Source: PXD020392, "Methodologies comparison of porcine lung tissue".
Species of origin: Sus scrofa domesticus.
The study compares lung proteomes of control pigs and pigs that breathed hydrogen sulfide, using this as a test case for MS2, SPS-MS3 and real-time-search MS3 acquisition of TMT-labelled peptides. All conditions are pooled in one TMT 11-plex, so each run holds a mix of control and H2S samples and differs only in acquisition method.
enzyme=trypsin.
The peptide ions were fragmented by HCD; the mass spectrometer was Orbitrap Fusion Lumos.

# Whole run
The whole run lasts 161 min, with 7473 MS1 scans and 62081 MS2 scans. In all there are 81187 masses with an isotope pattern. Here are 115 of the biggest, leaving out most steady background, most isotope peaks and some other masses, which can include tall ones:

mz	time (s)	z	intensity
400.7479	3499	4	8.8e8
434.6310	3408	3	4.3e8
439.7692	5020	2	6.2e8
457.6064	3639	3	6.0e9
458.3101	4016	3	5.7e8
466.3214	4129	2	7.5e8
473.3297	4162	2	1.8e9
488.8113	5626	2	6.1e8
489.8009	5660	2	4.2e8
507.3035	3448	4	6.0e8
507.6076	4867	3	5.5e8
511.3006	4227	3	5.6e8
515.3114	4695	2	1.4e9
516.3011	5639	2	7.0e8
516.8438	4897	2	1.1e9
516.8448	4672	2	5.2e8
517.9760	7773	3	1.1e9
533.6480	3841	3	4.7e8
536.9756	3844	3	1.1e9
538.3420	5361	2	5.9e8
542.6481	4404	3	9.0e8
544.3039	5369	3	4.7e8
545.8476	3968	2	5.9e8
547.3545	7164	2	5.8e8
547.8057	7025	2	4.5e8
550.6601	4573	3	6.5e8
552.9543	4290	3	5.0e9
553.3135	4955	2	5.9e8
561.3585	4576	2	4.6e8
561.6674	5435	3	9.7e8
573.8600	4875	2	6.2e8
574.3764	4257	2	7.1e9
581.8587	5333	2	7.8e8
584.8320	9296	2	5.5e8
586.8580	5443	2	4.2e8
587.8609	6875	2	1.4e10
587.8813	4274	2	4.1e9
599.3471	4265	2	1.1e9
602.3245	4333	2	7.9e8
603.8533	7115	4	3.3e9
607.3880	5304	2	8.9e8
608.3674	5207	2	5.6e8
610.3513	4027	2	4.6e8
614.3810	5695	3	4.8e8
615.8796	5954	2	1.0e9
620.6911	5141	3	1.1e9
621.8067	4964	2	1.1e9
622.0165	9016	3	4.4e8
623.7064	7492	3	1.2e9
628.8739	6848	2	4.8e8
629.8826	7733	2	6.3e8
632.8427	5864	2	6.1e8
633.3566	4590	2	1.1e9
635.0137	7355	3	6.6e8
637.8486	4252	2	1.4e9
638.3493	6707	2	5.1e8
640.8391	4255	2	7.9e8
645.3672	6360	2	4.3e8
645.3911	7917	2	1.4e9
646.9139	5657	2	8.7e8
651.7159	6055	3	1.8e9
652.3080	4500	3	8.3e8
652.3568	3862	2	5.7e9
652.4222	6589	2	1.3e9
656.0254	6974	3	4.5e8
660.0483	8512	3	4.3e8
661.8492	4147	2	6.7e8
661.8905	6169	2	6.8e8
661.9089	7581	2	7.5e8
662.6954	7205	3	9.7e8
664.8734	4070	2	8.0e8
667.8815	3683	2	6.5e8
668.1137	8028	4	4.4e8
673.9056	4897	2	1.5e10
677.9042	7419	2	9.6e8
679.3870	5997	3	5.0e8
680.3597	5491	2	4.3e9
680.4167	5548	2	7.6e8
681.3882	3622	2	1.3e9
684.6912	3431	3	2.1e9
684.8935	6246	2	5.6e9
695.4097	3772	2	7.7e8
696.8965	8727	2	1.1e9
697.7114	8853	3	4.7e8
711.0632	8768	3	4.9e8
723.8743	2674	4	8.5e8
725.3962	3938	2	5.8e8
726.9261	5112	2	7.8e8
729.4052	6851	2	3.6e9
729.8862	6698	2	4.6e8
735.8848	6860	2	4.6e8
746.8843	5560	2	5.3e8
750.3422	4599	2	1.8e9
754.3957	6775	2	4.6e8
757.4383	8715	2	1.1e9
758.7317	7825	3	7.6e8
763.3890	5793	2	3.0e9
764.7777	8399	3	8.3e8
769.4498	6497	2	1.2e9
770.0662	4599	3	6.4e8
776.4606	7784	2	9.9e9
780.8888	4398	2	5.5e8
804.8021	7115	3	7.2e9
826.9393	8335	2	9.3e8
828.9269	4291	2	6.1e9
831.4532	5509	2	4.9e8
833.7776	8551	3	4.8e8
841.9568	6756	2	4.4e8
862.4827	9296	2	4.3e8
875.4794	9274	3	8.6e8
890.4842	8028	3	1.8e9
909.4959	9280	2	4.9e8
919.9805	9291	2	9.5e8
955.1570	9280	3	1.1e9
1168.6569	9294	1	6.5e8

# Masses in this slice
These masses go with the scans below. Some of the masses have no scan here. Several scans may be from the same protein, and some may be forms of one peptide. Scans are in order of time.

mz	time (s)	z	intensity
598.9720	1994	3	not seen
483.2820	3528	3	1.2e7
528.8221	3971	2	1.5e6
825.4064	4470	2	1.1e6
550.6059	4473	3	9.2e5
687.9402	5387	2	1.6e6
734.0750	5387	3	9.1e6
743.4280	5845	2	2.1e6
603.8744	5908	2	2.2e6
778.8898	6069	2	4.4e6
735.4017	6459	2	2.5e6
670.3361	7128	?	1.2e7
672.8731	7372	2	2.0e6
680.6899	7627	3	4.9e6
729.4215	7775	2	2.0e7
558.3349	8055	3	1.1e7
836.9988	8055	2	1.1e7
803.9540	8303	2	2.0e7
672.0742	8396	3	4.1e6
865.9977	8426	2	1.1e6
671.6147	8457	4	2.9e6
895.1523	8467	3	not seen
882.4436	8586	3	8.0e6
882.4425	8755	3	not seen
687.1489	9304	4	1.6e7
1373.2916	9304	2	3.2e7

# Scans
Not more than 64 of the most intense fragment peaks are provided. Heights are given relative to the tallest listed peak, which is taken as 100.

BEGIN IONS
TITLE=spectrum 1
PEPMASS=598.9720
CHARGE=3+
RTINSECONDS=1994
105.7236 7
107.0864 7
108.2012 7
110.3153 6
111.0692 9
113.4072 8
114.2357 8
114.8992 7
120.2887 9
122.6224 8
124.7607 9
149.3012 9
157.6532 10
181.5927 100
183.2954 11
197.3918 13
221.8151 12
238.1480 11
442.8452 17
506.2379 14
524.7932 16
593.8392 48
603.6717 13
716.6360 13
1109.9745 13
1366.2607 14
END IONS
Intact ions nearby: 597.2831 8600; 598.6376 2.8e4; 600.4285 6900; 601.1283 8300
Assignment: not identified

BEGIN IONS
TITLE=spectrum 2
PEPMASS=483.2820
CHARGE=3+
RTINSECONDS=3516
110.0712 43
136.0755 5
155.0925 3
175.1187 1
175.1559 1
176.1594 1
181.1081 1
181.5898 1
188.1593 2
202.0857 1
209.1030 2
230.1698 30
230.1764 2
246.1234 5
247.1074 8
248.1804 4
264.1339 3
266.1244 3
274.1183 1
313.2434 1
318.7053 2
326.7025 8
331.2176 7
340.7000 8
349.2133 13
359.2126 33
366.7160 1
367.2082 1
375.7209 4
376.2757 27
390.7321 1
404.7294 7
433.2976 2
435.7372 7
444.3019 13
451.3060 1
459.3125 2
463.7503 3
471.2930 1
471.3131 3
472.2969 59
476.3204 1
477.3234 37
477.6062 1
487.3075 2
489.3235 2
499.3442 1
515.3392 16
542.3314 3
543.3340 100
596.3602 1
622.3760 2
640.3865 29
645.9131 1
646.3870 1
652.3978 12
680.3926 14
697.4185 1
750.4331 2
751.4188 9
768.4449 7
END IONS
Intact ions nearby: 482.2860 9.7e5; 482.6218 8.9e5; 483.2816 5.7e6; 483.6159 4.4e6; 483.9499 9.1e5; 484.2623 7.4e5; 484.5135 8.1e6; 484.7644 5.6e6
Assignment: [+229.1629]-ELAHQYTK[+229.1629] 99%
From: ADP-ribosyl cyclase/cyclic ADP-ribose hydrolase 1 (CD38, A0A4X1V968)
Matched peaks: 376.2757 y1, 477.3234 y2, 640.3865 y3, 768.4449 y4, 359.2126 b1, 472.2969 b2, 543.3340 b3, 680.3926 b4, 340.7000 b4^2+, 404.7294 b5^2+, 459.3125 y2-H2O, 622.3760 y3-H2O, 750.4331 y4-H2O, 751.4188 y4-NH3, 375.7209 y4-H2O^2+, 331.2176 a1, 444.3019 a2, 515.3392 a3, 652.3978 a4, 477.6062 precursor-NH3^3+, 181.1081 internal AH-CO, 209.1030 internal AH, 266.1244 internal HQ, 110.0712 imm(H), 136.0755 imm(Y), 230.1698 cleaved tag

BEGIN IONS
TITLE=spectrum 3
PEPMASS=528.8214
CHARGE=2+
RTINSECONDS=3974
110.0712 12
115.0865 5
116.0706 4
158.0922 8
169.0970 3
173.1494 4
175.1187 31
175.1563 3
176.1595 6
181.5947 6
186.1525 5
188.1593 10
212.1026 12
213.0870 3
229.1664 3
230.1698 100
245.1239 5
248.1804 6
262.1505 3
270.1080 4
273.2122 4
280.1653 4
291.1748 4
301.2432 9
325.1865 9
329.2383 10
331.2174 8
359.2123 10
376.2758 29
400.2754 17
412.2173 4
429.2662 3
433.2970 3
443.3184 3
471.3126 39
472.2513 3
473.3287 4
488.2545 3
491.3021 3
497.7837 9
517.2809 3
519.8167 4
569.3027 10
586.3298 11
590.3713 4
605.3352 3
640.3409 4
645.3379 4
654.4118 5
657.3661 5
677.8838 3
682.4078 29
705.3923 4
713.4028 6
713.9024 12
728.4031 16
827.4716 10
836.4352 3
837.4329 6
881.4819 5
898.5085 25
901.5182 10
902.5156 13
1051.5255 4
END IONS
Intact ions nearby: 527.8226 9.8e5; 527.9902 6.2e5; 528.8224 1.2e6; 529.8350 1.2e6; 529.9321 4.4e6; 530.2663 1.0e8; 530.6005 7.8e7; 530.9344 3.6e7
Assignment: [+229.1629]-VAAPNLSR 99%
From: CXADR Ig-like cell adhesion molecule (CXADR, A0A4X1UIP0)
Matched peaks: 175.1187 y1, 262.1505 y2, 586.3298 y5, 657.3661 y6, 728.4031 y7, 329.2383 b1, 400.2754 b2, 471.3126 b3, 682.4078 b5, 158.0922 y1-NH3, 245.1239 y2-NH3, 472.2513 y4-NH3, 569.3027 y5-NH3, 640.3409 y6-NH3, 301.2432 a1, 443.3184 a3, 654.4118 a5, 519.8167 precursor-H2O^2+, 325.1865 internal PNL, 412.2173 internal PNLS, 230.1698 cleaved tag

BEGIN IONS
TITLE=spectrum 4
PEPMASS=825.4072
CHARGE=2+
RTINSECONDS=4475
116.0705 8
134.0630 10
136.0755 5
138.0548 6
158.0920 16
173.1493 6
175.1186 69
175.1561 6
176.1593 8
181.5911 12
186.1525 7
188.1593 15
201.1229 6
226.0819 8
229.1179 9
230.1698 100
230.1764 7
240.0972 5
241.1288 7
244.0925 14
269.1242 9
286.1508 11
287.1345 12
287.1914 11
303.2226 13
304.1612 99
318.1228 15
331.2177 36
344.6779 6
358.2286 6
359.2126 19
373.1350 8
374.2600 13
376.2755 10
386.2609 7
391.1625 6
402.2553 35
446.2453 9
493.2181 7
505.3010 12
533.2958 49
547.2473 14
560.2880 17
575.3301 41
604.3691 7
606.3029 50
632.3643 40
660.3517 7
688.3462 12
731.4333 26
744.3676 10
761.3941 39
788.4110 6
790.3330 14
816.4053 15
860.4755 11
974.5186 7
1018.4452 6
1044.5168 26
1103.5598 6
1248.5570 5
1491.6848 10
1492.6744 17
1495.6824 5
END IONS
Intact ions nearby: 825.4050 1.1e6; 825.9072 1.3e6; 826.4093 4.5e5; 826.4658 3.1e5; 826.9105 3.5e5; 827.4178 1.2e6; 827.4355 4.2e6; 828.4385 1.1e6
Assignment: [+229.1629]-ESNQQLDLSAC[+57.0215]R 99%
From: Coiled-coil domain-containing protein 88B (CCDC88B, A0A0B8RZP8)
Matched peaks: 175.1186 y1, 493.2181 y4, 606.3029 y5, 359.2126 b1, 446.2453 b2, 560.2880 b3, 688.3462 b4, 816.4053 b5, 1044.5168 b7, 158.0920 y1-NH3, 318.1228 y2-NH3, 331.2177 a1, 660.3517 a4, 788.4110 a5, 230.1698 cleaved tag

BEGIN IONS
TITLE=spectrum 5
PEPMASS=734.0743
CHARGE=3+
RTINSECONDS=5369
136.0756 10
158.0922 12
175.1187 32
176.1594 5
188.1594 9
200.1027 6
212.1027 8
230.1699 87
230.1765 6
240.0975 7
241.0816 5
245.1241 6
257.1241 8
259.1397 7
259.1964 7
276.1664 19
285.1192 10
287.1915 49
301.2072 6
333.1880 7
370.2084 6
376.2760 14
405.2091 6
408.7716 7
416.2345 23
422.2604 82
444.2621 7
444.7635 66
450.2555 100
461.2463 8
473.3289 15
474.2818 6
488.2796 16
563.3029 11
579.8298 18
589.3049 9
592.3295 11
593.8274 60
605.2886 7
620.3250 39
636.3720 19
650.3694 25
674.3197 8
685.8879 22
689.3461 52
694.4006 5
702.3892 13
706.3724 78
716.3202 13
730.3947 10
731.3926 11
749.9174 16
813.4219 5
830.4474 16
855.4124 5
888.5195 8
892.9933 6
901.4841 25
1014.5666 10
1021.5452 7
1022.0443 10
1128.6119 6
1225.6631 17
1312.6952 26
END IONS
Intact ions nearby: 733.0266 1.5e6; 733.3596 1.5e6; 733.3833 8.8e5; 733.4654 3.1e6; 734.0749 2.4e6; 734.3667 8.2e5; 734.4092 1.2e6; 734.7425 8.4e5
Assignment: [+229.1629]-ADK[+229.1629]DSPNLAQLQQASR 99%
From: Huntingtin-interacting protein 1 (HIP1, A0A0B8RZH9)
Matched peaks: 175.1187 y1, 333.1880 y3, 461.2463 y4, 589.3049 y5, 702.3892 y6, 830.4474 y7, 901.4841 y8, 1014.5666 y9, 1128.6119 y10, 1225.6631 y11, 1312.6952 y12, 892.9933 y14^2+, 301.2072 b1, 416.2345 b2, 888.5195 b4, 444.7635 b4^2+, 488.2796 b5^2+, 593.8274 b7^2+, 650.3694 b8^2+, 685.8879 b9^2+, 749.9174 b10^2+, 158.0922 y1-NH3, 245.1241 y2-NH3, 813.4219 y7-NH3, 370.2084 internal QLQ, 230.1699 cleaved tag

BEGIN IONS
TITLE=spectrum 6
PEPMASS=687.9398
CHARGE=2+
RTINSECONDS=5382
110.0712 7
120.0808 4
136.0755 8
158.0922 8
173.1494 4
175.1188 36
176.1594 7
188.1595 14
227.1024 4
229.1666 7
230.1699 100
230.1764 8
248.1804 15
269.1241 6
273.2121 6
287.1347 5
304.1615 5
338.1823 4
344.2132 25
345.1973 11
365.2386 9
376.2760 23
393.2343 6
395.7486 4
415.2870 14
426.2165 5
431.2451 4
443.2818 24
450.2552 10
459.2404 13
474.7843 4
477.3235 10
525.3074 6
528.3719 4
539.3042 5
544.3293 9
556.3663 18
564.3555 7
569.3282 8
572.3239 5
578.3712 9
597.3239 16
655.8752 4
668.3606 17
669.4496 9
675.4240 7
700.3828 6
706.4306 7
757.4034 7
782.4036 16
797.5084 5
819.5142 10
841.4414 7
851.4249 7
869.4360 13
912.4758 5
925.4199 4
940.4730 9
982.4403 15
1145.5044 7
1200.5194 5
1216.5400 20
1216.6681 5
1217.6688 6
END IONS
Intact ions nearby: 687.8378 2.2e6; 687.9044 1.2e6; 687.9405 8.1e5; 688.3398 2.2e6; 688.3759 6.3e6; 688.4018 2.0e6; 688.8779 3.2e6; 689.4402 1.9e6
Assignment: [+229.1629]-NVILQTTK[+229.1629] 99%
From: Fc gamma binding protein (FCGBP, A0A8D1ZJ65)
Matched peaks: 376.2760 y1, 477.3235 y2, 578.3712 y3, 706.4306 y4, 819.5142 y5, 344.2132 b1, 443.2818 b2, 556.3663 b3, 669.4496 b4, 797.5084 b5, 415.2870 a2, 528.3719 a3, 230.1699 cleaved tag

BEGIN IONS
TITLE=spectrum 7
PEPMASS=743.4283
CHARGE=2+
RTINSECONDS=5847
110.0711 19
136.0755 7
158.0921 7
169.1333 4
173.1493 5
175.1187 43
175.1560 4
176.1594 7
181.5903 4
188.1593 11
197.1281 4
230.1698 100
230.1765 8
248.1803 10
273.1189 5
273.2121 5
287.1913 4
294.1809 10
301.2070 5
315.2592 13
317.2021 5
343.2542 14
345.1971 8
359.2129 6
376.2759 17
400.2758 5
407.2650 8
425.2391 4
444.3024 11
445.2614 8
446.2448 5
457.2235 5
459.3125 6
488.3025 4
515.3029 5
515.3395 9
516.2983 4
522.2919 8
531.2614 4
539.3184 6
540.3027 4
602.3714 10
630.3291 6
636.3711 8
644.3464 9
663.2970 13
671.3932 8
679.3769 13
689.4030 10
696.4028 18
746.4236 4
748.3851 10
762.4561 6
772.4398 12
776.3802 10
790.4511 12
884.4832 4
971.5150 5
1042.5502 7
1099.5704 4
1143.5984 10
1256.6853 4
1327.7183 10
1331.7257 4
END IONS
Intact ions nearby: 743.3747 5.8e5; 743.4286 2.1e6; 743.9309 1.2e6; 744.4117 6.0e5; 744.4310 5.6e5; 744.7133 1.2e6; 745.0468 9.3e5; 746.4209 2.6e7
Assignment: [+229.1629]-LTASSTPPVLDR 99%
From: Exportin-4 (EEF1AKMT1, A0A8D0YW31)
Matched peaks: 175.1187 y1, 696.4028 y6, 884.4832 y8, 971.5150 y9, 1042.5502 y10, 1143.5984 y11, 343.2542 b1, 444.3024 b2, 515.3395 b3, 602.3714 b4, 689.4030 b5, 790.4511 b6, 158.0921 y1-NH3, 273.1189 y2-NH3, 679.3769 y6-NH3, 671.3932 b5-H2O, 772.4398 b6-H2O, 315.2592 a1, 762.4561 a6, 294.1809 internal PPV, 407.2650 internal PPVL, 425.2391 internal PVLD, 522.2919 internal PPVLD, 230.1698 cleaved tag

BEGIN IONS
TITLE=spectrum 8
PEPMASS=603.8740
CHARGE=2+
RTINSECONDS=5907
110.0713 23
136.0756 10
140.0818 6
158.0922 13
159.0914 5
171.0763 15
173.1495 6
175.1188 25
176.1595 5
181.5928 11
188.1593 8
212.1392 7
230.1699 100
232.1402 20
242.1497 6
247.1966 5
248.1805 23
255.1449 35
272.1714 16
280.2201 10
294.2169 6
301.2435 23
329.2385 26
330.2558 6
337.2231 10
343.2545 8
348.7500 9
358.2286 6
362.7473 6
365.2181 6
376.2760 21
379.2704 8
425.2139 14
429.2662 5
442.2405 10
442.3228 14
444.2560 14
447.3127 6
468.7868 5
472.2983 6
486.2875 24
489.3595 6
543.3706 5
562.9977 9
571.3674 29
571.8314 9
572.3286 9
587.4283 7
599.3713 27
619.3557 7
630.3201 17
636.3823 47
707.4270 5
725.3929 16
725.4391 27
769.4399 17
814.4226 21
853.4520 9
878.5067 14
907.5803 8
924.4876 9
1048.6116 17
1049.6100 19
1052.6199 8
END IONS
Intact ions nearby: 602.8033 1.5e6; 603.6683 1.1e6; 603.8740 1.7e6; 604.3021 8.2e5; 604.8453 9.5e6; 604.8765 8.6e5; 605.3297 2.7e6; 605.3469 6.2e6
Assignment: [+229.1629]-VLEPGPLPR 99%
From: Coiled-coil domain-containing protein 88B (CCDC88B, A0A0B8RZP8)
Matched peaks: 175.1188 y1, 272.1714 y2, 636.3823 y6, 878.5067 y8, 329.2385 b1, 442.3228 b2, 571.3674 b3, 725.4391 b5, 158.0922 y1-NH3, 255.1449 y2-NH3, 619.3557 y6-NH3, 707.4270 b5-H2O, 301.2435 a1, 543.3706 a3, 365.2181 internal PGPL, 230.1699 cleaved tag

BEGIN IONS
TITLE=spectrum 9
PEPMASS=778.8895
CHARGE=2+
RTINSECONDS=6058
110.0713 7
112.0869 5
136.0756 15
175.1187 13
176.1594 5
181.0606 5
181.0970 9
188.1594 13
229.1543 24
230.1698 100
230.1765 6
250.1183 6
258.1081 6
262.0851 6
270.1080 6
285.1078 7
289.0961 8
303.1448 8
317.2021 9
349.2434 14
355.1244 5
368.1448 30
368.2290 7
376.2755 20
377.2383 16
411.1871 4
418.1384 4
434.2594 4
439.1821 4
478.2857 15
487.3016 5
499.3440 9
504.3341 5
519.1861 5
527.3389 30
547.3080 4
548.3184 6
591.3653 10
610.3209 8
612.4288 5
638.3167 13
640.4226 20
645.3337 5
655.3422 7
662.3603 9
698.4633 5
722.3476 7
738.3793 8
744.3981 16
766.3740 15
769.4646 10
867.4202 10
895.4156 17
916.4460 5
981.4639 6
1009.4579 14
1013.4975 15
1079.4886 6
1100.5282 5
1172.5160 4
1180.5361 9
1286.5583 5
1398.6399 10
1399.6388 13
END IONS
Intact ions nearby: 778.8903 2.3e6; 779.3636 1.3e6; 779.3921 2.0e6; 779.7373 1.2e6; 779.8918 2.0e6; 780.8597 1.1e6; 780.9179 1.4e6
Assignment: [+229.1629]-FTC[+57.0215]QENYRPI 99%
From: ADP-ribosyl cyclase/cyclic ADP-ribose hydrolase 1 (CD38, A0A4X1V968)
Matched peaks: 229.1543 y2, 548.3184 y4, 662.3603 y5, 1079.4886 y8, 1180.5361 y9, 377.2383 b1, 478.2857 b2, 638.3167 b3, 766.3740 b4, 895.4156 b5, 1009.4579 b6, 1172.5160 b7, 368.2290 y3-NH3, 645.3337 y5-NH3, 349.2434 a1, 610.3209 a3, 738.3793 a4, 867.4202 a5, 981.4639 a6, 418.1384 internal C[+57.0215]QE, 519.1861 internal TC[+57.0215]QE, 112.0869 imm(R-NH3), 136.0756 imm(Y), 230.1698 cleaved tag
Another precursor seems to contribute: [+229.1629]-SPLIESTANMDNNQSQK[+229.1629], 3+, precursor 779.07. Ions: 376.2755 y1, 504.3341 y2, 527.3389 b3, 591.3653 y3, 640.4226 b4, 769.4646 b5

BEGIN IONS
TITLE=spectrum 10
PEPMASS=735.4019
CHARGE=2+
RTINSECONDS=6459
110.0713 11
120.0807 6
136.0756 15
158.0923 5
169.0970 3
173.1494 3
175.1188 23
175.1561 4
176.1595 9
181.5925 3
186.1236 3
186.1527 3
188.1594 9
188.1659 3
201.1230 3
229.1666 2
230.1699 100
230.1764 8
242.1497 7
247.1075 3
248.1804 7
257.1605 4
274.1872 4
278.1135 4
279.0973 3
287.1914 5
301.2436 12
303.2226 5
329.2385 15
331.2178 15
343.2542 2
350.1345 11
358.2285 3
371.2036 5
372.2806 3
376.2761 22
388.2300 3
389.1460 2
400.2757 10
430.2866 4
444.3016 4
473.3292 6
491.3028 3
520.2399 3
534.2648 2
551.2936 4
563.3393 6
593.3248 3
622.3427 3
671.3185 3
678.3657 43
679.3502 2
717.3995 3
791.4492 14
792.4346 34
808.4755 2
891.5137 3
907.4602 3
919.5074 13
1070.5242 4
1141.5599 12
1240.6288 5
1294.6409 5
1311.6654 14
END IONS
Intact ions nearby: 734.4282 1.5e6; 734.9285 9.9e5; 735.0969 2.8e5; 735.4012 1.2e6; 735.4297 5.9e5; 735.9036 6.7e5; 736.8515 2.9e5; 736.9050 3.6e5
Assignment: [+229.1629]-VAYDLQYNVR 99%
From: Fc gamma binding protein (FCGBP, A0A8D1ZJ65)
Matched peaks: 175.1188 y1, 274.1872 y2, 388.2300 y3, 551.2936 y4, 679.3502 y5, 792.4346 y6, 907.4602 y7, 1070.5242 y8, 1141.5599 y9, 329.2385 b1, 400.2757 b2, 563.3393 b3, 678.3657 b4, 791.4492 b5, 919.5074 b6, 158.0923 y1-NH3, 257.1605 y2-NH3, 371.2036 y3-NH3, 534.2648 y4-NH3, 301.2436 a1, 372.2806 a2, 891.5137 a6, 242.1497 internal LQ, 278.1135 internal YN, 279.0973 internal YD, 350.1345 internal AYD, 520.2399 internal YDLQ, 136.0756 imm(Y), 230.1699 cleaved tag

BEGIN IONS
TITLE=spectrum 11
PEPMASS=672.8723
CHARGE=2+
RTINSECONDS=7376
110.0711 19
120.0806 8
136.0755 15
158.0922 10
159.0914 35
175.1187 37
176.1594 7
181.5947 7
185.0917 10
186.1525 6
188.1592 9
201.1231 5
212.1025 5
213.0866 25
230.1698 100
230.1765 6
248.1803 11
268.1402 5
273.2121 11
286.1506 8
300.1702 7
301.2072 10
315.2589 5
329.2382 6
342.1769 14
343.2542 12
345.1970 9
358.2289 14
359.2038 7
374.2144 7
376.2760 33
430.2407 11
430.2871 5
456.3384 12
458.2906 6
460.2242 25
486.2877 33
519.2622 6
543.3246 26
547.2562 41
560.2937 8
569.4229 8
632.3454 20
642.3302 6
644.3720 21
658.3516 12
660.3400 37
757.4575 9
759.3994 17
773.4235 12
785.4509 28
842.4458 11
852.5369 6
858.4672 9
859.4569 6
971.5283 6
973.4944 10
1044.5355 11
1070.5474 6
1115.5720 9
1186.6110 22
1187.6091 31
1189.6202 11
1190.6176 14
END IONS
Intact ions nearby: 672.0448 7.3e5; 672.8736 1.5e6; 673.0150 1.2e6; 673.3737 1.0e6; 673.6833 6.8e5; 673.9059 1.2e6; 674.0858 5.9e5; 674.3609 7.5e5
Assignment: [+229.1629]-AGQWLWAQR 99%
From: Interferon regulatory factor 3 (IRF3, Q764M6)
Matched peaks: 175.1187 y1, 374.2144 y3, 560.2937 y4, 859.4569 y6, 1044.5355 y8, 301.2072 b1, 358.2289 b2, 486.2877 b3, 785.4509 b5, 971.5283 b6, 158.0922 y1-NH3, 286.1506 y2-NH3, 273.2121 a1, 458.2906 a3, 757.4575 a5, 159.0914 imm(W), 230.1698 cleaved tag
Another precursor seems to contribute: [+229.1629]-DDSIISSPDVTDIAPSR, 3+, precursor 673.01. Ions: 359.2038 y3, 430.2407 y4, 460.2242 b2, 543.3246 y5, 547.2562 b3, 658.3516 y6, 660.3400 b4, 759.3994 y7, 773.4235 b5, 858.4672 y8, 973.4944 y9, 1070.5474 y10

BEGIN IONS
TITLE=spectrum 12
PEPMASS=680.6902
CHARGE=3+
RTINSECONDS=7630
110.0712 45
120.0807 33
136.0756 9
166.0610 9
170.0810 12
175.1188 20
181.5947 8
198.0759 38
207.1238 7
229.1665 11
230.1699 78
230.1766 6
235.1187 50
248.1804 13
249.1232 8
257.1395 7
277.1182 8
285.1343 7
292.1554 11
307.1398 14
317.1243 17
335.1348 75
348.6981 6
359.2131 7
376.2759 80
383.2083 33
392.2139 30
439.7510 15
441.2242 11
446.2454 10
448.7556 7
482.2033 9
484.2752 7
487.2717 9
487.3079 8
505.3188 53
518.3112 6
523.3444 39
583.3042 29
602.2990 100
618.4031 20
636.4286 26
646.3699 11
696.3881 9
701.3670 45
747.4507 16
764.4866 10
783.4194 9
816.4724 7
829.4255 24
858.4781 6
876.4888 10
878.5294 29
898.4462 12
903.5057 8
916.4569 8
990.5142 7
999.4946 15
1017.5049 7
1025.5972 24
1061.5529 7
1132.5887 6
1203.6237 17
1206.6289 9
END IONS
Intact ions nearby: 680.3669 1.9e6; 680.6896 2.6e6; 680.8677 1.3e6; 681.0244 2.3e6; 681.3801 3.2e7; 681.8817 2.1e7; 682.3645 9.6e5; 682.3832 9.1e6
Assignment: [+229.1629]-EQDVQSTFEEIEK[+229.1629] 99%
From: 3-ketoacyl-[acyl-carrier-protein] reductase beta subunit (CBR4, A0A8D0NNA1)
Matched peaks: 376.2759 y1, 505.3188 y2, 618.4031 y3, 747.4507 y4, 876.4888 y5, 359.2131 b1, 487.2717 b2, 602.2990 b3, 701.3670 b4, 829.4255 b5, 916.4569 b6, 1017.5049 b7, 487.3079 y2-H2O, 858.4781 y5-H2O, 898.4462 b6-H2O, 999.4946 b7-H2O, 120.0807 imm(F), 230.1699 cleaved tag

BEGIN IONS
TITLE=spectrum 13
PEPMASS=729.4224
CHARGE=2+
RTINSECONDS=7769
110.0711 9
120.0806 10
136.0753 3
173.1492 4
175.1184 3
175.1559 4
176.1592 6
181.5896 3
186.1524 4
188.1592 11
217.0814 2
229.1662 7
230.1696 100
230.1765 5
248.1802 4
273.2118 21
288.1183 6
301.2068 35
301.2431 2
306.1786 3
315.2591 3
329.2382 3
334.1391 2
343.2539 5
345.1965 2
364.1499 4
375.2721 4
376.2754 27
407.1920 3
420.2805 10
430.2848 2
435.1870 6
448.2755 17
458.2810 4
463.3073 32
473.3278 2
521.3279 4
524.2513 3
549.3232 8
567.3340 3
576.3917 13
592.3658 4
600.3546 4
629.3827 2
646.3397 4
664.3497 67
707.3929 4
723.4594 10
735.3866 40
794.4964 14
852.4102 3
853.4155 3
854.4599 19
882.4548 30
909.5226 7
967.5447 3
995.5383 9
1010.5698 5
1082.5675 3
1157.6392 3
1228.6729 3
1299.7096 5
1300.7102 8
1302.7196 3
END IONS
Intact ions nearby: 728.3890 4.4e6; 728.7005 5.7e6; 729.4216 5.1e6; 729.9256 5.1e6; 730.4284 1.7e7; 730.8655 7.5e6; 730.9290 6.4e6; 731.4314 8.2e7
Assignment: [+229.1629]-AFTDAFISK[+229.1629] 99%
From: ADP-ribosyl cyclase/cyclic ADP-ribose hydrolase 1 (CD38, A0A4X1V968)
Matched peaks: 376.2754 y1, 463.3073 y2, 576.3917 y3, 723.4594 y4, 794.4964 y5, 909.5226 y6, 1010.5698 y7, 1157.6392 y8, 301.2068 b1, 448.2755 b2, 549.3232 b3, 664.3497 b4, 735.3866 b5, 882.4548 b6, 995.5383 b7, 1082.5675 b8, 646.3397 b4-H2O, 273.2118 a1, 420.2805 a2, 521.3279 a3, 707.3929 a5, 854.4599 a6, 967.5447 a7, 217.0814 internal TD, 288.1183 internal TDA, 334.1391 internal DAF, 364.1499 internal FTD, 435.1870 internal FTDA, 120.0806 imm(F), 230.1696 cleaved tag

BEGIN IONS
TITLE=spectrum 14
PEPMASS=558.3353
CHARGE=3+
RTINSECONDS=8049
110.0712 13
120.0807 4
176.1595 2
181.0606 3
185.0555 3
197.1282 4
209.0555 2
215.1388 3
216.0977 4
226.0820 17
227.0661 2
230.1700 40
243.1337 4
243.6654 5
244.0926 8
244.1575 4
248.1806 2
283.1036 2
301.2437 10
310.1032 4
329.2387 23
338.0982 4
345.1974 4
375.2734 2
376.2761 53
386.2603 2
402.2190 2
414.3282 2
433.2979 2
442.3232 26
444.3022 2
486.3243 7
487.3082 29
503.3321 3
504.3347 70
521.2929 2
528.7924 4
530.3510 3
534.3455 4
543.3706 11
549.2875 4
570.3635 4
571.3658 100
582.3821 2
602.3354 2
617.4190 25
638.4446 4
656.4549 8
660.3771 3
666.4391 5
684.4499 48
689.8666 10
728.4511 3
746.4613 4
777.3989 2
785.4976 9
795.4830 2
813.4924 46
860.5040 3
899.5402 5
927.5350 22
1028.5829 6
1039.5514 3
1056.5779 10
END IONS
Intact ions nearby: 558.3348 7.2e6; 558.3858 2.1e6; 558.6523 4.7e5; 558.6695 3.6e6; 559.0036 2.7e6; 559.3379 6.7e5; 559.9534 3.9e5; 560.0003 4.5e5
Assignment: [+229.1629]-VLELENELQK[+229.1629] 99%
From: Huntingtin-interacting protein 1 (HIP1, A0A0B8RZH9)
Matched peaks: 376.2761 y1, 504.3347 y2, 617.4190 y3, 746.4613 y4, 860.5040 y5, 329.2387 b1, 442.3232 b2, 571.3658 b3, 684.4499 b4, 813.4924 b5, 927.5350 b6, 1056.5779 b7, 486.3243 y2-H2O, 487.3082 y2-NH3, 244.1575 y2-NH3^2+, 728.4511 y4-H2O, 666.4391 b4-H2O, 795.4830 b5-H2O, 1039.5514 b7-NH3, 301.2437 a1, 414.3282 a2, 543.3706 a3, 656.4549 a4, 785.4976 a5, 899.5402 a6, 1028.5829 a7, 215.1388 internal LE-CO, 216.0977 internal EN-CO, 226.0820 internal EN-H2O, 243.1337 internal LE, 244.0926 internal EN, 230.1700 cleaved tag

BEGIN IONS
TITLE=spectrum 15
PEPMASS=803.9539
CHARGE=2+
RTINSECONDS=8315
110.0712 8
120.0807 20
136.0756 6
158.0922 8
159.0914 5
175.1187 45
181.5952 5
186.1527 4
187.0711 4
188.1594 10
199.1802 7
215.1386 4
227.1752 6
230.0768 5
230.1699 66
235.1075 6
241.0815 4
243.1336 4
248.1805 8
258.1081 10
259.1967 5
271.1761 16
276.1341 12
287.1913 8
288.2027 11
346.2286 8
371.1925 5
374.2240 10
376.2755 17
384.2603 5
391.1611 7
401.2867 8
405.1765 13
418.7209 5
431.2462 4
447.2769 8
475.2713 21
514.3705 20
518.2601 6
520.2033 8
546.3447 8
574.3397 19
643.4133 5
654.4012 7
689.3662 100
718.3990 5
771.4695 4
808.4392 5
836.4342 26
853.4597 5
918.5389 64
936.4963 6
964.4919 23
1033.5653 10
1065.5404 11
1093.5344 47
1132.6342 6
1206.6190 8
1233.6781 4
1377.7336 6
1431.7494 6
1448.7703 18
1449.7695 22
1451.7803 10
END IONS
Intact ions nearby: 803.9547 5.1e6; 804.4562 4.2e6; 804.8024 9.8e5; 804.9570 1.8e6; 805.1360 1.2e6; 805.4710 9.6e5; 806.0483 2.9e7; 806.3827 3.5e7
Assignment: [+229.1629]-GSTVDFQEIILR 99%
From: ADP-ribosyl cyclase/cyclic ADP-ribose hydrolase 1 (CD38, A0A4X1V968)
Matched peaks: 175.1187 y1, 288.2027 y2, 401.2867 y3, 514.3705 y4, 643.4133 y5, 771.4695 y6, 918.5389 y7, 1033.5653 y8, 1132.6342 y9, 1233.6781 y10, 287.1913 b1, 374.2240 b2, 475.2713 b3, 574.3397 b4, 689.3662 b5, 836.4342 b6, 964.4919 b7, 1093.5344 b8, 1206.6190 b9, 158.0922 y1-NH3, 271.1761 y2-NH3, 384.2603 y3-NH3, 259.1967 a1, 346.2286 a2, 447.2769 a3, 546.3447 a4, 808.4392 a6, 936.4963 a7, 1065.5404 a8, 199.1802 internal II-CO, 215.1386 internal EI-CO, 227.1752 internal II, 243.1336 internal EI, 258.1081 internal QE, 276.1341 internal FQ, 371.1925 internal QEI, 391.1611 internal DFQ, 405.1765 internal FQE, 518.2601 internal FQEI, 520.2033 internal DFQE, 120.0807 imm(F), 230.1699 cleaved tag

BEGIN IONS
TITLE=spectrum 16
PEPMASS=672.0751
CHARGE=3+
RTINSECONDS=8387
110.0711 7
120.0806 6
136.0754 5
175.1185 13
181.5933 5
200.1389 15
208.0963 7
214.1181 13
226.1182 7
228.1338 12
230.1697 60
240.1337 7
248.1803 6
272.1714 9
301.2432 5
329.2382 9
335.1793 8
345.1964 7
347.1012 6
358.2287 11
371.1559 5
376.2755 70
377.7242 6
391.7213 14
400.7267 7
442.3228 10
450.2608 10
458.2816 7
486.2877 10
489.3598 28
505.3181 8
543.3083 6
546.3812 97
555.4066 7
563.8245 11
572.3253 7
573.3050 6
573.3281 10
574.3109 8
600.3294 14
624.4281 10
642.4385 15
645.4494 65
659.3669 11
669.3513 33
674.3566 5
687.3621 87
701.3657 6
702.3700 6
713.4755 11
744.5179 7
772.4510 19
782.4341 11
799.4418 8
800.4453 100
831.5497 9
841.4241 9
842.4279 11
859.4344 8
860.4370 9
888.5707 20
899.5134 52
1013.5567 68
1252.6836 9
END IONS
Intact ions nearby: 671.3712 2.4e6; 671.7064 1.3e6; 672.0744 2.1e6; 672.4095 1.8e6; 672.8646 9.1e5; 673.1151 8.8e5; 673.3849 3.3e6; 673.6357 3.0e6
Assignment: [+229.1629]-QQGGSIVNIGSVVGLK[+229.1629] 99%
From: 3-ketoacyl-[acyl-carrier-protein] reductase beta subunit (CBR4, A0A8D0NNA1)
Matched peaks: 376.2755 y1, 489.3598 y2, 546.3812 y3, 645.4494 y4, 744.5179 y5, 831.5497 y6, 888.5707 y7, 358.2287 b1, 486.2877 b2, 543.3083 b3, 600.3294 b4, 687.3621 b5, 800.4453 b6, 899.5134 b7, 1013.5567 b8, 669.3513 b5-H2O, 782.4341 b6-H2O, 1252.6836 b11-H2O, 659.3669 a5, 772.4510 a6, 200.1389 internal NI-CO, 214.1181 internal VN, 228.1338 internal NI, 230.1697 cleaved tag
Another precursor seems to contribute: [+229.1629]-DLDQASLAAVSQQLAPR, 3+, precursor 671.37. Ions: 175.1185 y1, 272.1714 y2, 458.2816 b2, 573.3050 b3, 701.3657 b4, 799.4418 y7, 859.4344 b6

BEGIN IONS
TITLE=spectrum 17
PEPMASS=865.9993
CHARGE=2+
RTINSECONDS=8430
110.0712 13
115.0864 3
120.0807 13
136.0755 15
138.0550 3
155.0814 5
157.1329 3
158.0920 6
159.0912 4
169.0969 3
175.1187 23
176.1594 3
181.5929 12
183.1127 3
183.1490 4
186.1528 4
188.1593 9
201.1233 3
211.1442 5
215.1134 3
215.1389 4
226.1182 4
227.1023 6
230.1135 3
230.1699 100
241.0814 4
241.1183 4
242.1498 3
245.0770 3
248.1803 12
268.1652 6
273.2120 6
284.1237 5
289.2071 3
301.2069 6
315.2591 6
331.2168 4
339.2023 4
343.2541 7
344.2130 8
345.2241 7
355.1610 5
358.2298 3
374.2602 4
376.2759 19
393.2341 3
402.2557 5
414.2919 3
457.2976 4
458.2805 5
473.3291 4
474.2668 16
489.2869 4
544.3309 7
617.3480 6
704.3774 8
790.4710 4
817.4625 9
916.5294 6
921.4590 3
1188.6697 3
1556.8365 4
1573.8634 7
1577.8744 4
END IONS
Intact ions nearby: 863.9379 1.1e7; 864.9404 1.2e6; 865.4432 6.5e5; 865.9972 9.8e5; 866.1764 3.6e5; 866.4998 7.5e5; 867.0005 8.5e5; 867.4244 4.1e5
Assignment: [+229.1629]-ATSQSLVILDELGR 99%
From: DNA mismatch repair protein MSH3 (A0A8D1J255)
Matched peaks: 175.1187 y1, 345.2241 y3, 474.2668 y4, 301.2069 b1, 402.2557 b2, 489.2869 b3, 617.3480 b4, 704.3774 b5, 817.4625 b6, 916.5294 b7, 158.0920 y1-NH3, 215.1134 y2-NH3, 273.2120 a1, 374.2602 a2, 230.1699 cleaved tag

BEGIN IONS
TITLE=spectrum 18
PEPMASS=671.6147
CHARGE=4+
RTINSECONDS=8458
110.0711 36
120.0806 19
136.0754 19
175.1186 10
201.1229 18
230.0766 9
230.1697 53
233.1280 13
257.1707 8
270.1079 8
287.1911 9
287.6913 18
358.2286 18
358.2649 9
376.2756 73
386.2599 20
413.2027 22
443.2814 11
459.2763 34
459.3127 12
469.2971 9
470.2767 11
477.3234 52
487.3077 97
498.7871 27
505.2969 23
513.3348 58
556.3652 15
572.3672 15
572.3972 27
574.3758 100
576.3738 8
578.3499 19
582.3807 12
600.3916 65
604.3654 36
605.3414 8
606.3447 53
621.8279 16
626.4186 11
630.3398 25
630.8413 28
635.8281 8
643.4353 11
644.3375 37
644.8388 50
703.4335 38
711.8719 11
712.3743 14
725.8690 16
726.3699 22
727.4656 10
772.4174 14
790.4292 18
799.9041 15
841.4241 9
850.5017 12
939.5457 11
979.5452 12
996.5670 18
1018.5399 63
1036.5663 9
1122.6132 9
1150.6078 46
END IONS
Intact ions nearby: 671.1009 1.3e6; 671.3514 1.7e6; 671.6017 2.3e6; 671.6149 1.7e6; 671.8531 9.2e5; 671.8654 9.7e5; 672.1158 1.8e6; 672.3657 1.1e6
Assignment: [+229.1629]-TQFPSLDIEVDGGVGPDTIHK[+229.1629] 99%
From: Ribulose-phosphate 3-epimerase (RPE, A0A8D1K1S4)
Matched peaks: 376.2756 y1, 513.3348 y2, 257.1707 y2^2+, 626.4186 y3, 727.4656 y4, 939.5457 y6, 470.2767 y6^2+, 996.5670 y7, 498.7871 y7^2+, 605.3414 y10^2+, 459.2763 b2, 606.3447 b3, 790.4292 b5, 1018.5399 b7, 358.2649 y1-H2O, 979.5452 y7-NH3, 772.4174 b5-H2O, 578.3499 a3, 230.0766 internal DGG, 270.1079 internal GPD, 413.2027 internal PSLD, 110.0711 imm(H), 120.0806 imm(F), 230.1697 cleaved tag
Another precursor seems to contribute: [+229.1629]-QFVVFEGNHYFYSPYPTK[+229.1629], 4+, precursor 671.10. Ions: 477.3234 y2, 505.2969 b2, 574.3758 y3, 604.3654 b3, 703.4335 b4, 850.5017 b5, 1036.5663 b7, 1150.6078 b8

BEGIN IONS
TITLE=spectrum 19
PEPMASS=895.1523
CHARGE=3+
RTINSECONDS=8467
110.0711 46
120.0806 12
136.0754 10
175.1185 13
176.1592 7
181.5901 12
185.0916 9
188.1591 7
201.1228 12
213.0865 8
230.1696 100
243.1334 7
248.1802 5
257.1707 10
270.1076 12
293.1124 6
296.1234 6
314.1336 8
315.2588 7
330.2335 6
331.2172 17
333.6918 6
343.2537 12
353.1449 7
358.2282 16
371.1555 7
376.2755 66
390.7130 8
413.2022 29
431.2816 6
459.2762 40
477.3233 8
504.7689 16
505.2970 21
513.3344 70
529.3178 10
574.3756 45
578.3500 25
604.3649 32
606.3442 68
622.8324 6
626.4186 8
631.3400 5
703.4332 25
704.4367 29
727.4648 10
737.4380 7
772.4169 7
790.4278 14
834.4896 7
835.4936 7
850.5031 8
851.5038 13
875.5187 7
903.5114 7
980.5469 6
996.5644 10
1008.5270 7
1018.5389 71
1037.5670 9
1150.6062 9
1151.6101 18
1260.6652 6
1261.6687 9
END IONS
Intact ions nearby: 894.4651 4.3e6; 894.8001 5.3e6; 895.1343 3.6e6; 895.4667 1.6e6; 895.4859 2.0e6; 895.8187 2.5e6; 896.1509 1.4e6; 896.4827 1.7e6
The same neutral mass as scan 18, in a different charge state and at about the same time. The peaks in common include scan 18's b5, b7, y1, y2, y2^2+, y3, y4 and y7.
Assignment: [+229.1629]-TQFPSLDIEVDGGVGPDTIHK[+229.1629] 99%
From: Ribulose-phosphate 3-epimerase (RPE, A0A8D1K1S4)
Matched peaks: 376.2755 y1, 513.3344 y2, 257.1707 y2^2+, 626.4186 y3, 727.4648 y4, 996.5644 y7, 331.2172 b1, 459.2762 b2, 606.3442 b3, 790.4278 b5, 903.5114 b6, 1018.5389 b7, 1260.6652 b9, 772.4169 b5-H2O, 431.2816 a2, 578.3500 a3, 875.5187 a6, 185.0916 internal PS, 201.1228 internal SL, 213.0865 internal PD, 243.1334 internal IE, 270.1076 internal GPD, 296.1234 internal PDT-H2O, 314.1336 internal PDT, 371.1555 internal GPDT, 413.2022 internal PSLD, 110.0711 imm(H), 120.0806 imm(F), 230.1696 cleaved tag, 1261.6687 b9 isotope
Another precursor seems to contribute: [+229.1629]-QFVVFEGNHYFYSPYPTK[+229.1629], 3+, precursor 894.47. Ions: 477.3233 y2, 505.2970 b2, 574.3756 y3, 604.3649 b3, 703.4332 b4, 737.4380 y4, 834.4896 y5, 850.5031 b5, 1150.6062 b8

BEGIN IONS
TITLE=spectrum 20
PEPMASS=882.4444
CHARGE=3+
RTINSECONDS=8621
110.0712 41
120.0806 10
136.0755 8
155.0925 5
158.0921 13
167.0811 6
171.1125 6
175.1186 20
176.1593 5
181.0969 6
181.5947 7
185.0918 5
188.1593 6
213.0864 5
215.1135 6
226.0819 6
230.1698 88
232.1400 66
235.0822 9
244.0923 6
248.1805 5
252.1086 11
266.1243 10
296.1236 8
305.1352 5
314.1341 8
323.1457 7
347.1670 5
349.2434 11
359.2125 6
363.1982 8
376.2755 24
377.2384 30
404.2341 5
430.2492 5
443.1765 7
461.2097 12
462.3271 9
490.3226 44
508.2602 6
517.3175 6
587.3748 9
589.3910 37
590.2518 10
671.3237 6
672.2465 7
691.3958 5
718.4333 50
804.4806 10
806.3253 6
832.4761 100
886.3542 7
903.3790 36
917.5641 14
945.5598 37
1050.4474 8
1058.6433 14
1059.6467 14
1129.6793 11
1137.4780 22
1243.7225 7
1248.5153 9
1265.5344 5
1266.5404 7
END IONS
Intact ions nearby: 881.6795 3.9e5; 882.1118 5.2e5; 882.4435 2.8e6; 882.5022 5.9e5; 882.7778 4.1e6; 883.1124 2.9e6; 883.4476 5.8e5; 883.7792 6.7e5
Assignment: [+229.1629]-FLVENILANHQSFPSEENDGR 99%
From: Ras-related protein Rab-32 (RAB32, Q06AU5)
Matched peaks: 175.1186 y1, 232.1400 y2, 347.1670 y3, 461.2097 y4, 590.2518 y5, 806.3253 y7, 903.3790 y8, 1050.4474 y9, 1137.4780 y10, 1265.5344 y11, 377.2384 b1, 490.3226 b2, 589.3910 b3, 718.4333 b4, 832.4761 b5, 945.5598 b6, 1058.6433 b7, 1129.6793 b8, 1243.7225 b9, 158.0921 y1-NH3, 215.1135 y2-NH3, 886.3542 y8-NH3, 1248.5153 y11-NH3, 349.2434 a1, 462.3271 a2, 804.4806 a5, 917.5641 a6, 167.0811 internal PS-H2O, 185.0918 internal PS, 226.0819 internal EN-H2O, 244.0923 internal EN, 252.1086 internal NH, 266.1243 internal HQ, 296.1236 internal PSE-H2O, 314.1341 internal PSE, 323.1457 internal ANH, 443.1765 internal PSEE, 672.2465 internal PSEEND, 110.0712 imm(H), 120.0806 imm(F), 230.1698 cleaved tag, 1059.6467 b7 isotope, 1266.5404 y11 isotope

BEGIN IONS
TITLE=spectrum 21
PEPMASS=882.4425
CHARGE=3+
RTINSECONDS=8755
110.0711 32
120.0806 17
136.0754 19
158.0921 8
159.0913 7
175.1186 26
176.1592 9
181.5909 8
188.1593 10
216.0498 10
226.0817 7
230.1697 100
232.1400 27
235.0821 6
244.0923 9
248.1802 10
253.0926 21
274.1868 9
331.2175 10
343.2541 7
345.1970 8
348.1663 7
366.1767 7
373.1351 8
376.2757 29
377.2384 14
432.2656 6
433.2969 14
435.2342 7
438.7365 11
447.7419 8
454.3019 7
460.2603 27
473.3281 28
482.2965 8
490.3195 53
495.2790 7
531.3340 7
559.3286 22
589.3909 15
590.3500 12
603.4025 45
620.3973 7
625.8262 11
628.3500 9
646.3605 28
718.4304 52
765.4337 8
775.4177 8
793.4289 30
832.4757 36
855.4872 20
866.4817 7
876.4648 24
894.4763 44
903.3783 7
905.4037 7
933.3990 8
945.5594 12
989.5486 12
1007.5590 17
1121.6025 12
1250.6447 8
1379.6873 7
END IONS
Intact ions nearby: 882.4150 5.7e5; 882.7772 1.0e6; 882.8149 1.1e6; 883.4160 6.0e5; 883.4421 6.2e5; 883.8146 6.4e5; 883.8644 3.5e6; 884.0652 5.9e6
The same precursor as scan 20, but 2 min later. Recurring here: that scan's b2, b3, b4, b5, b6, y1, y2 and y8.
Assignment: [+229.1629]-FLVENILANHQSFPSEENDGR 90%
From: Ras-related protein Rab-32 (RAB32, Q06AU5)
Matched peaks: 175.1186 y1, 232.1400 y2, 903.3783 y8, 377.2384 b1, 490.3195 b2, 589.3909 b3, 718.4304 b4, 832.4757 b5, 945.5594 b6, 158.0921 y1-NH3, 373.1351 internal EEN, 110.0711 imm(H), 120.0806 imm(F), 230.1697 cleaved tag

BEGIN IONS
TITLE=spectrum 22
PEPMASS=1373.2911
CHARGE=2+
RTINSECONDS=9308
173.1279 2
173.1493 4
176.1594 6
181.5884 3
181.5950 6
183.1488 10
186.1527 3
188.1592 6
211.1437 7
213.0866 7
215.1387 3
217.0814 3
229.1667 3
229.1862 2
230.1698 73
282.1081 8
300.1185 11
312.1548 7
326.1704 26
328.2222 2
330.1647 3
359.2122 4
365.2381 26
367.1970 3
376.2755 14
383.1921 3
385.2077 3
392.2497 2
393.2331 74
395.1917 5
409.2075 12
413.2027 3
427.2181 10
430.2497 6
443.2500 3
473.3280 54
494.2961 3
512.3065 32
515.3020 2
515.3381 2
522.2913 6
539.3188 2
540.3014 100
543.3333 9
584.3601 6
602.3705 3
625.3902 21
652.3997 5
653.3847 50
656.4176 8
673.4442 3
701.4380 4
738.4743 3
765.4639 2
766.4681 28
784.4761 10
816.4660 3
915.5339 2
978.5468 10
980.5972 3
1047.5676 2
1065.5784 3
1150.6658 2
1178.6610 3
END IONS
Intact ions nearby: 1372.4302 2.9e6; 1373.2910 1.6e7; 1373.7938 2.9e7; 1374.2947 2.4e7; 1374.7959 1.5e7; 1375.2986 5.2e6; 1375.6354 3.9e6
Assignment: [+229.1629]-YFILPDSLPLDTLLVDVEPK[+229.1629] 99%
From: Small nuclear ribonucleoprotein Sm D1 (SNRPD1, A0A8D0UBE0)
Matched peaks: 376.2755 y1, 473.3280 y2, 602.3705 y3, 701.4380 y4, 816.4660 y5, 915.5339 y6, 393.2331 b1, 540.3014 b2, 653.3847 b3, 766.4681 b4, 978.5468 b6, 1065.5784 b7, 1178.6610 b8, 584.3601 y3-H2O, 522.2913 b2-H2O, 1047.5676 b7-H2O, 365.2381 a1, 512.3065 a2, 625.3902 a3, 738.4743 a4, 1150.6658 a8, 183.1488 internal LP-CO, 211.1437 internal LP, 213.0866 internal PD, 215.1387 internal TL, 217.0814 internal DT, 282.1081 internal PDS-H2O, 300.1185 internal PDS, 312.1548 internal LDT-H2O, 326.1704 internal LPD, 328.2222 internal TLL, 330.1647 internal LDT, 413.2027 internal LPDS, 427.2181 internal PLDT, 443.2500 internal LDTL, 230.1698 cleaved tag

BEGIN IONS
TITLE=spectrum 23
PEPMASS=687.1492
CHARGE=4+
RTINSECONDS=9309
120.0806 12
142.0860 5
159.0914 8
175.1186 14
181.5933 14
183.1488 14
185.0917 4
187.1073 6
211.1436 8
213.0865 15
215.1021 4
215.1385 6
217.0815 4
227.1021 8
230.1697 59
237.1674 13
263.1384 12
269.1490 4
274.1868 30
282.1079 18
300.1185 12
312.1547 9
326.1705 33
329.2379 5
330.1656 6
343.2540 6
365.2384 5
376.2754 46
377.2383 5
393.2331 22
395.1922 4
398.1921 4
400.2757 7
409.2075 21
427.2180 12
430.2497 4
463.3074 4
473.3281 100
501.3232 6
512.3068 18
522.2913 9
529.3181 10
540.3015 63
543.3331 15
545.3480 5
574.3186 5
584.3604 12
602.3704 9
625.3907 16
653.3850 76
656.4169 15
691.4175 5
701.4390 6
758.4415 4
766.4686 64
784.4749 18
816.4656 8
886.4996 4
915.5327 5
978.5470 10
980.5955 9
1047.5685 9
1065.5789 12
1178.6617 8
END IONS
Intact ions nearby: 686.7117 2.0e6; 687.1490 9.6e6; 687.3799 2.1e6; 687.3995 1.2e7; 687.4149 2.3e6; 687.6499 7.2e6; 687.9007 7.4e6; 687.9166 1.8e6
Same neutral mass as scan 22, in a different charge state and at about the same time. The peaks in common include that scan's b7, b8, y1, y2, y3, y4, y5 and y6.
Assignment: [+229.1629]-YFILPDSLPLDTLLVDVEPK[+229.1629] 99%
From: Small nuclear ribonucleoprotein Sm D1 (SNRPD1, A0A8D0UBE0)
Matched peaks: 376.2754 y1, 473.3281 y2, 237.1674 y2^2+, 602.3704 y3, 701.4390 y4, 816.4656 y5, 915.5327 y6, 393.2331 b1, 540.3015 b2, 653.3850 b3, 766.4686 b4, 978.5470 b6, 1065.5789 b7, 1178.6617 b8, 584.3604 y3-H2O, 522.2913 b2-H2O, 1047.5685 b7-H2O, 365.2384 a1, 512.3068 a2, 625.3907 a3, 183.1488 internal LP-CO, 185.0917 internal PD-CO, 187.1073 internal VD-CO, 211.1436 internal LP, 213.0865 internal PD, 215.1021 internal VD, 215.1385 internal TL, 217.0815 internal DT, 227.1021 internal EP, 282.1079 internal PDS-H2O, 300.1185 internal PDS, 312.1547 internal LDT-H2O, 326.1705 internal LPD, 330.1656 internal LDT, 427.2180 internal PLDT, 120.0806 imm(F), 230.1697 cleaved tag

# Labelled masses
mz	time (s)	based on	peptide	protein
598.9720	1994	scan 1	unknown	-
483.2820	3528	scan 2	[+229.1629]-ELAHQYTK[+229.1629]	CD38
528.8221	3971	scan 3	[+229.1629]-VAAPNLSR	CXADR
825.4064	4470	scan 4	[+229.1629]-ESNQQLDLSAC[+57.0215]R	CCDC88B
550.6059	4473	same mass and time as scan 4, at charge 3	[+229.1629]-ESNQQLDLSAC[+57.0215]R	CCDC88B
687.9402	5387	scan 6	[+229.1629]-NVILQTTK[+229.1629]	FCGBP
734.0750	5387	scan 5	[+229.1629]-ADK[+229.1629]DSPNLAQLQQASR	HIP1
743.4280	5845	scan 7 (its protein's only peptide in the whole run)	[+229.1629]-LTASSTPPVLDR	EEF1AKMT1 (rests on one peptide)
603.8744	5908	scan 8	[+229.1629]-VLEPGPLPR	CCDC88B
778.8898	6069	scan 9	[+229.1629]-FTC[+57.0215]QENYRPI	CD38
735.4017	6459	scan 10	[+229.1629]-VAYDLQYNVR	FCGBP
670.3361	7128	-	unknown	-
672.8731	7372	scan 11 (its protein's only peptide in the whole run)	[+229.1629]-AGQWLWAQR	IRF3 (rests on one peptide)
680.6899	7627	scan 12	[+229.1629]-EQDVQSTFEEIEK[+229.1629]	CBR4
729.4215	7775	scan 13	[+229.1629]-AFTDAFISK[+229.1629]	CD38
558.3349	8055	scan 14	[+229.1629]-VLELENELQK[+229.1629]	HIP1
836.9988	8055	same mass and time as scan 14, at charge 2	[+229.1629]-VLELENELQK[+229.1629]	HIP1
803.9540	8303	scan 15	[+229.1629]-GSTVDFQEIILR	CD38
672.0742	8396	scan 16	[+229.1629]-QQGGSIVNIGSVVGLK[+229.1629]	CBR4
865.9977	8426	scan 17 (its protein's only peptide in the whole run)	[+229.1629]-ATSQSLVILDELGR	DNA mismatch repair protein MSH3 (A0A8D1J255) (rests on one peptide)
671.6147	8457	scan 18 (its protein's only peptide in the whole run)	[+229.1629]-TQFPSLDIEVDGGVGPDTIHK[+229.1629]	RPE (rests on one peptide)
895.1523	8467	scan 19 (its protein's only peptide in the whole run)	[+229.1629]-TQFPSLDIEVDGGVGPDTIHK[+229.1629]	RPE (rests on one peptide)
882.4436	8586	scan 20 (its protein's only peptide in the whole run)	[+229.1629]-FLVENILANHQSFPSEENDGR	RAB32 (rests on one peptide)
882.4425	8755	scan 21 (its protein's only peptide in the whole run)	[+229.1629]-FLVENILANHQSFPSEENDGR	RAB32 (rests on one peptide)
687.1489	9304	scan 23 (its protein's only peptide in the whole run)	[+229.1629]-YFILPDSLPLDTLLVDVEPK[+229.1629]	SNRPD1 (rests on one peptide)
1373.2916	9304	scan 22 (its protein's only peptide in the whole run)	[+229.1629]-YFILPDSLPLDTLLVDVEPK[+229.1629]	SNRPD1 (rests on one peptide)

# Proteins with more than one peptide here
- Scans 2, 9, 13 and 15: 4 peptides of ADP-ribosyl cyclase/cyclic ADP-ribose hydrolase 1 (CD38, A0A4X1V968). These scans cover residues 58-69, 93-101, 135-142 and 277-286 of its 286 residues.
- Scans 4 and 8: 2 peptides of Coiled-coil domain-containing protein 88B (CCDC88B, A0A0B8RZP8). These scans cover residues 1203-1214 and 1292-1300 of its 1467 residues.
- Scans 5 and 14: 2 peptides of Huntingtin-interacting protein 1 (HIP1, A0A0B8RZH9). These scans cover residues 898-913 and 960-969 of its 1010 residues.
- Scans 6 and 10: 2 peptides of Fc gamma binding protein (FCGBP, A0A8D1ZJ65). These scans cover residues 923-932 and 2105-2112 of its 2559 residues.
- Scans 12 and 16: 2 peptides of 3-ketoacyl-[acyl-carrier-protein] reductase beta subunit (CBR4, A0A8D0NNA1). These scans cover residues 60-72 and 125-140 of its 302 residues.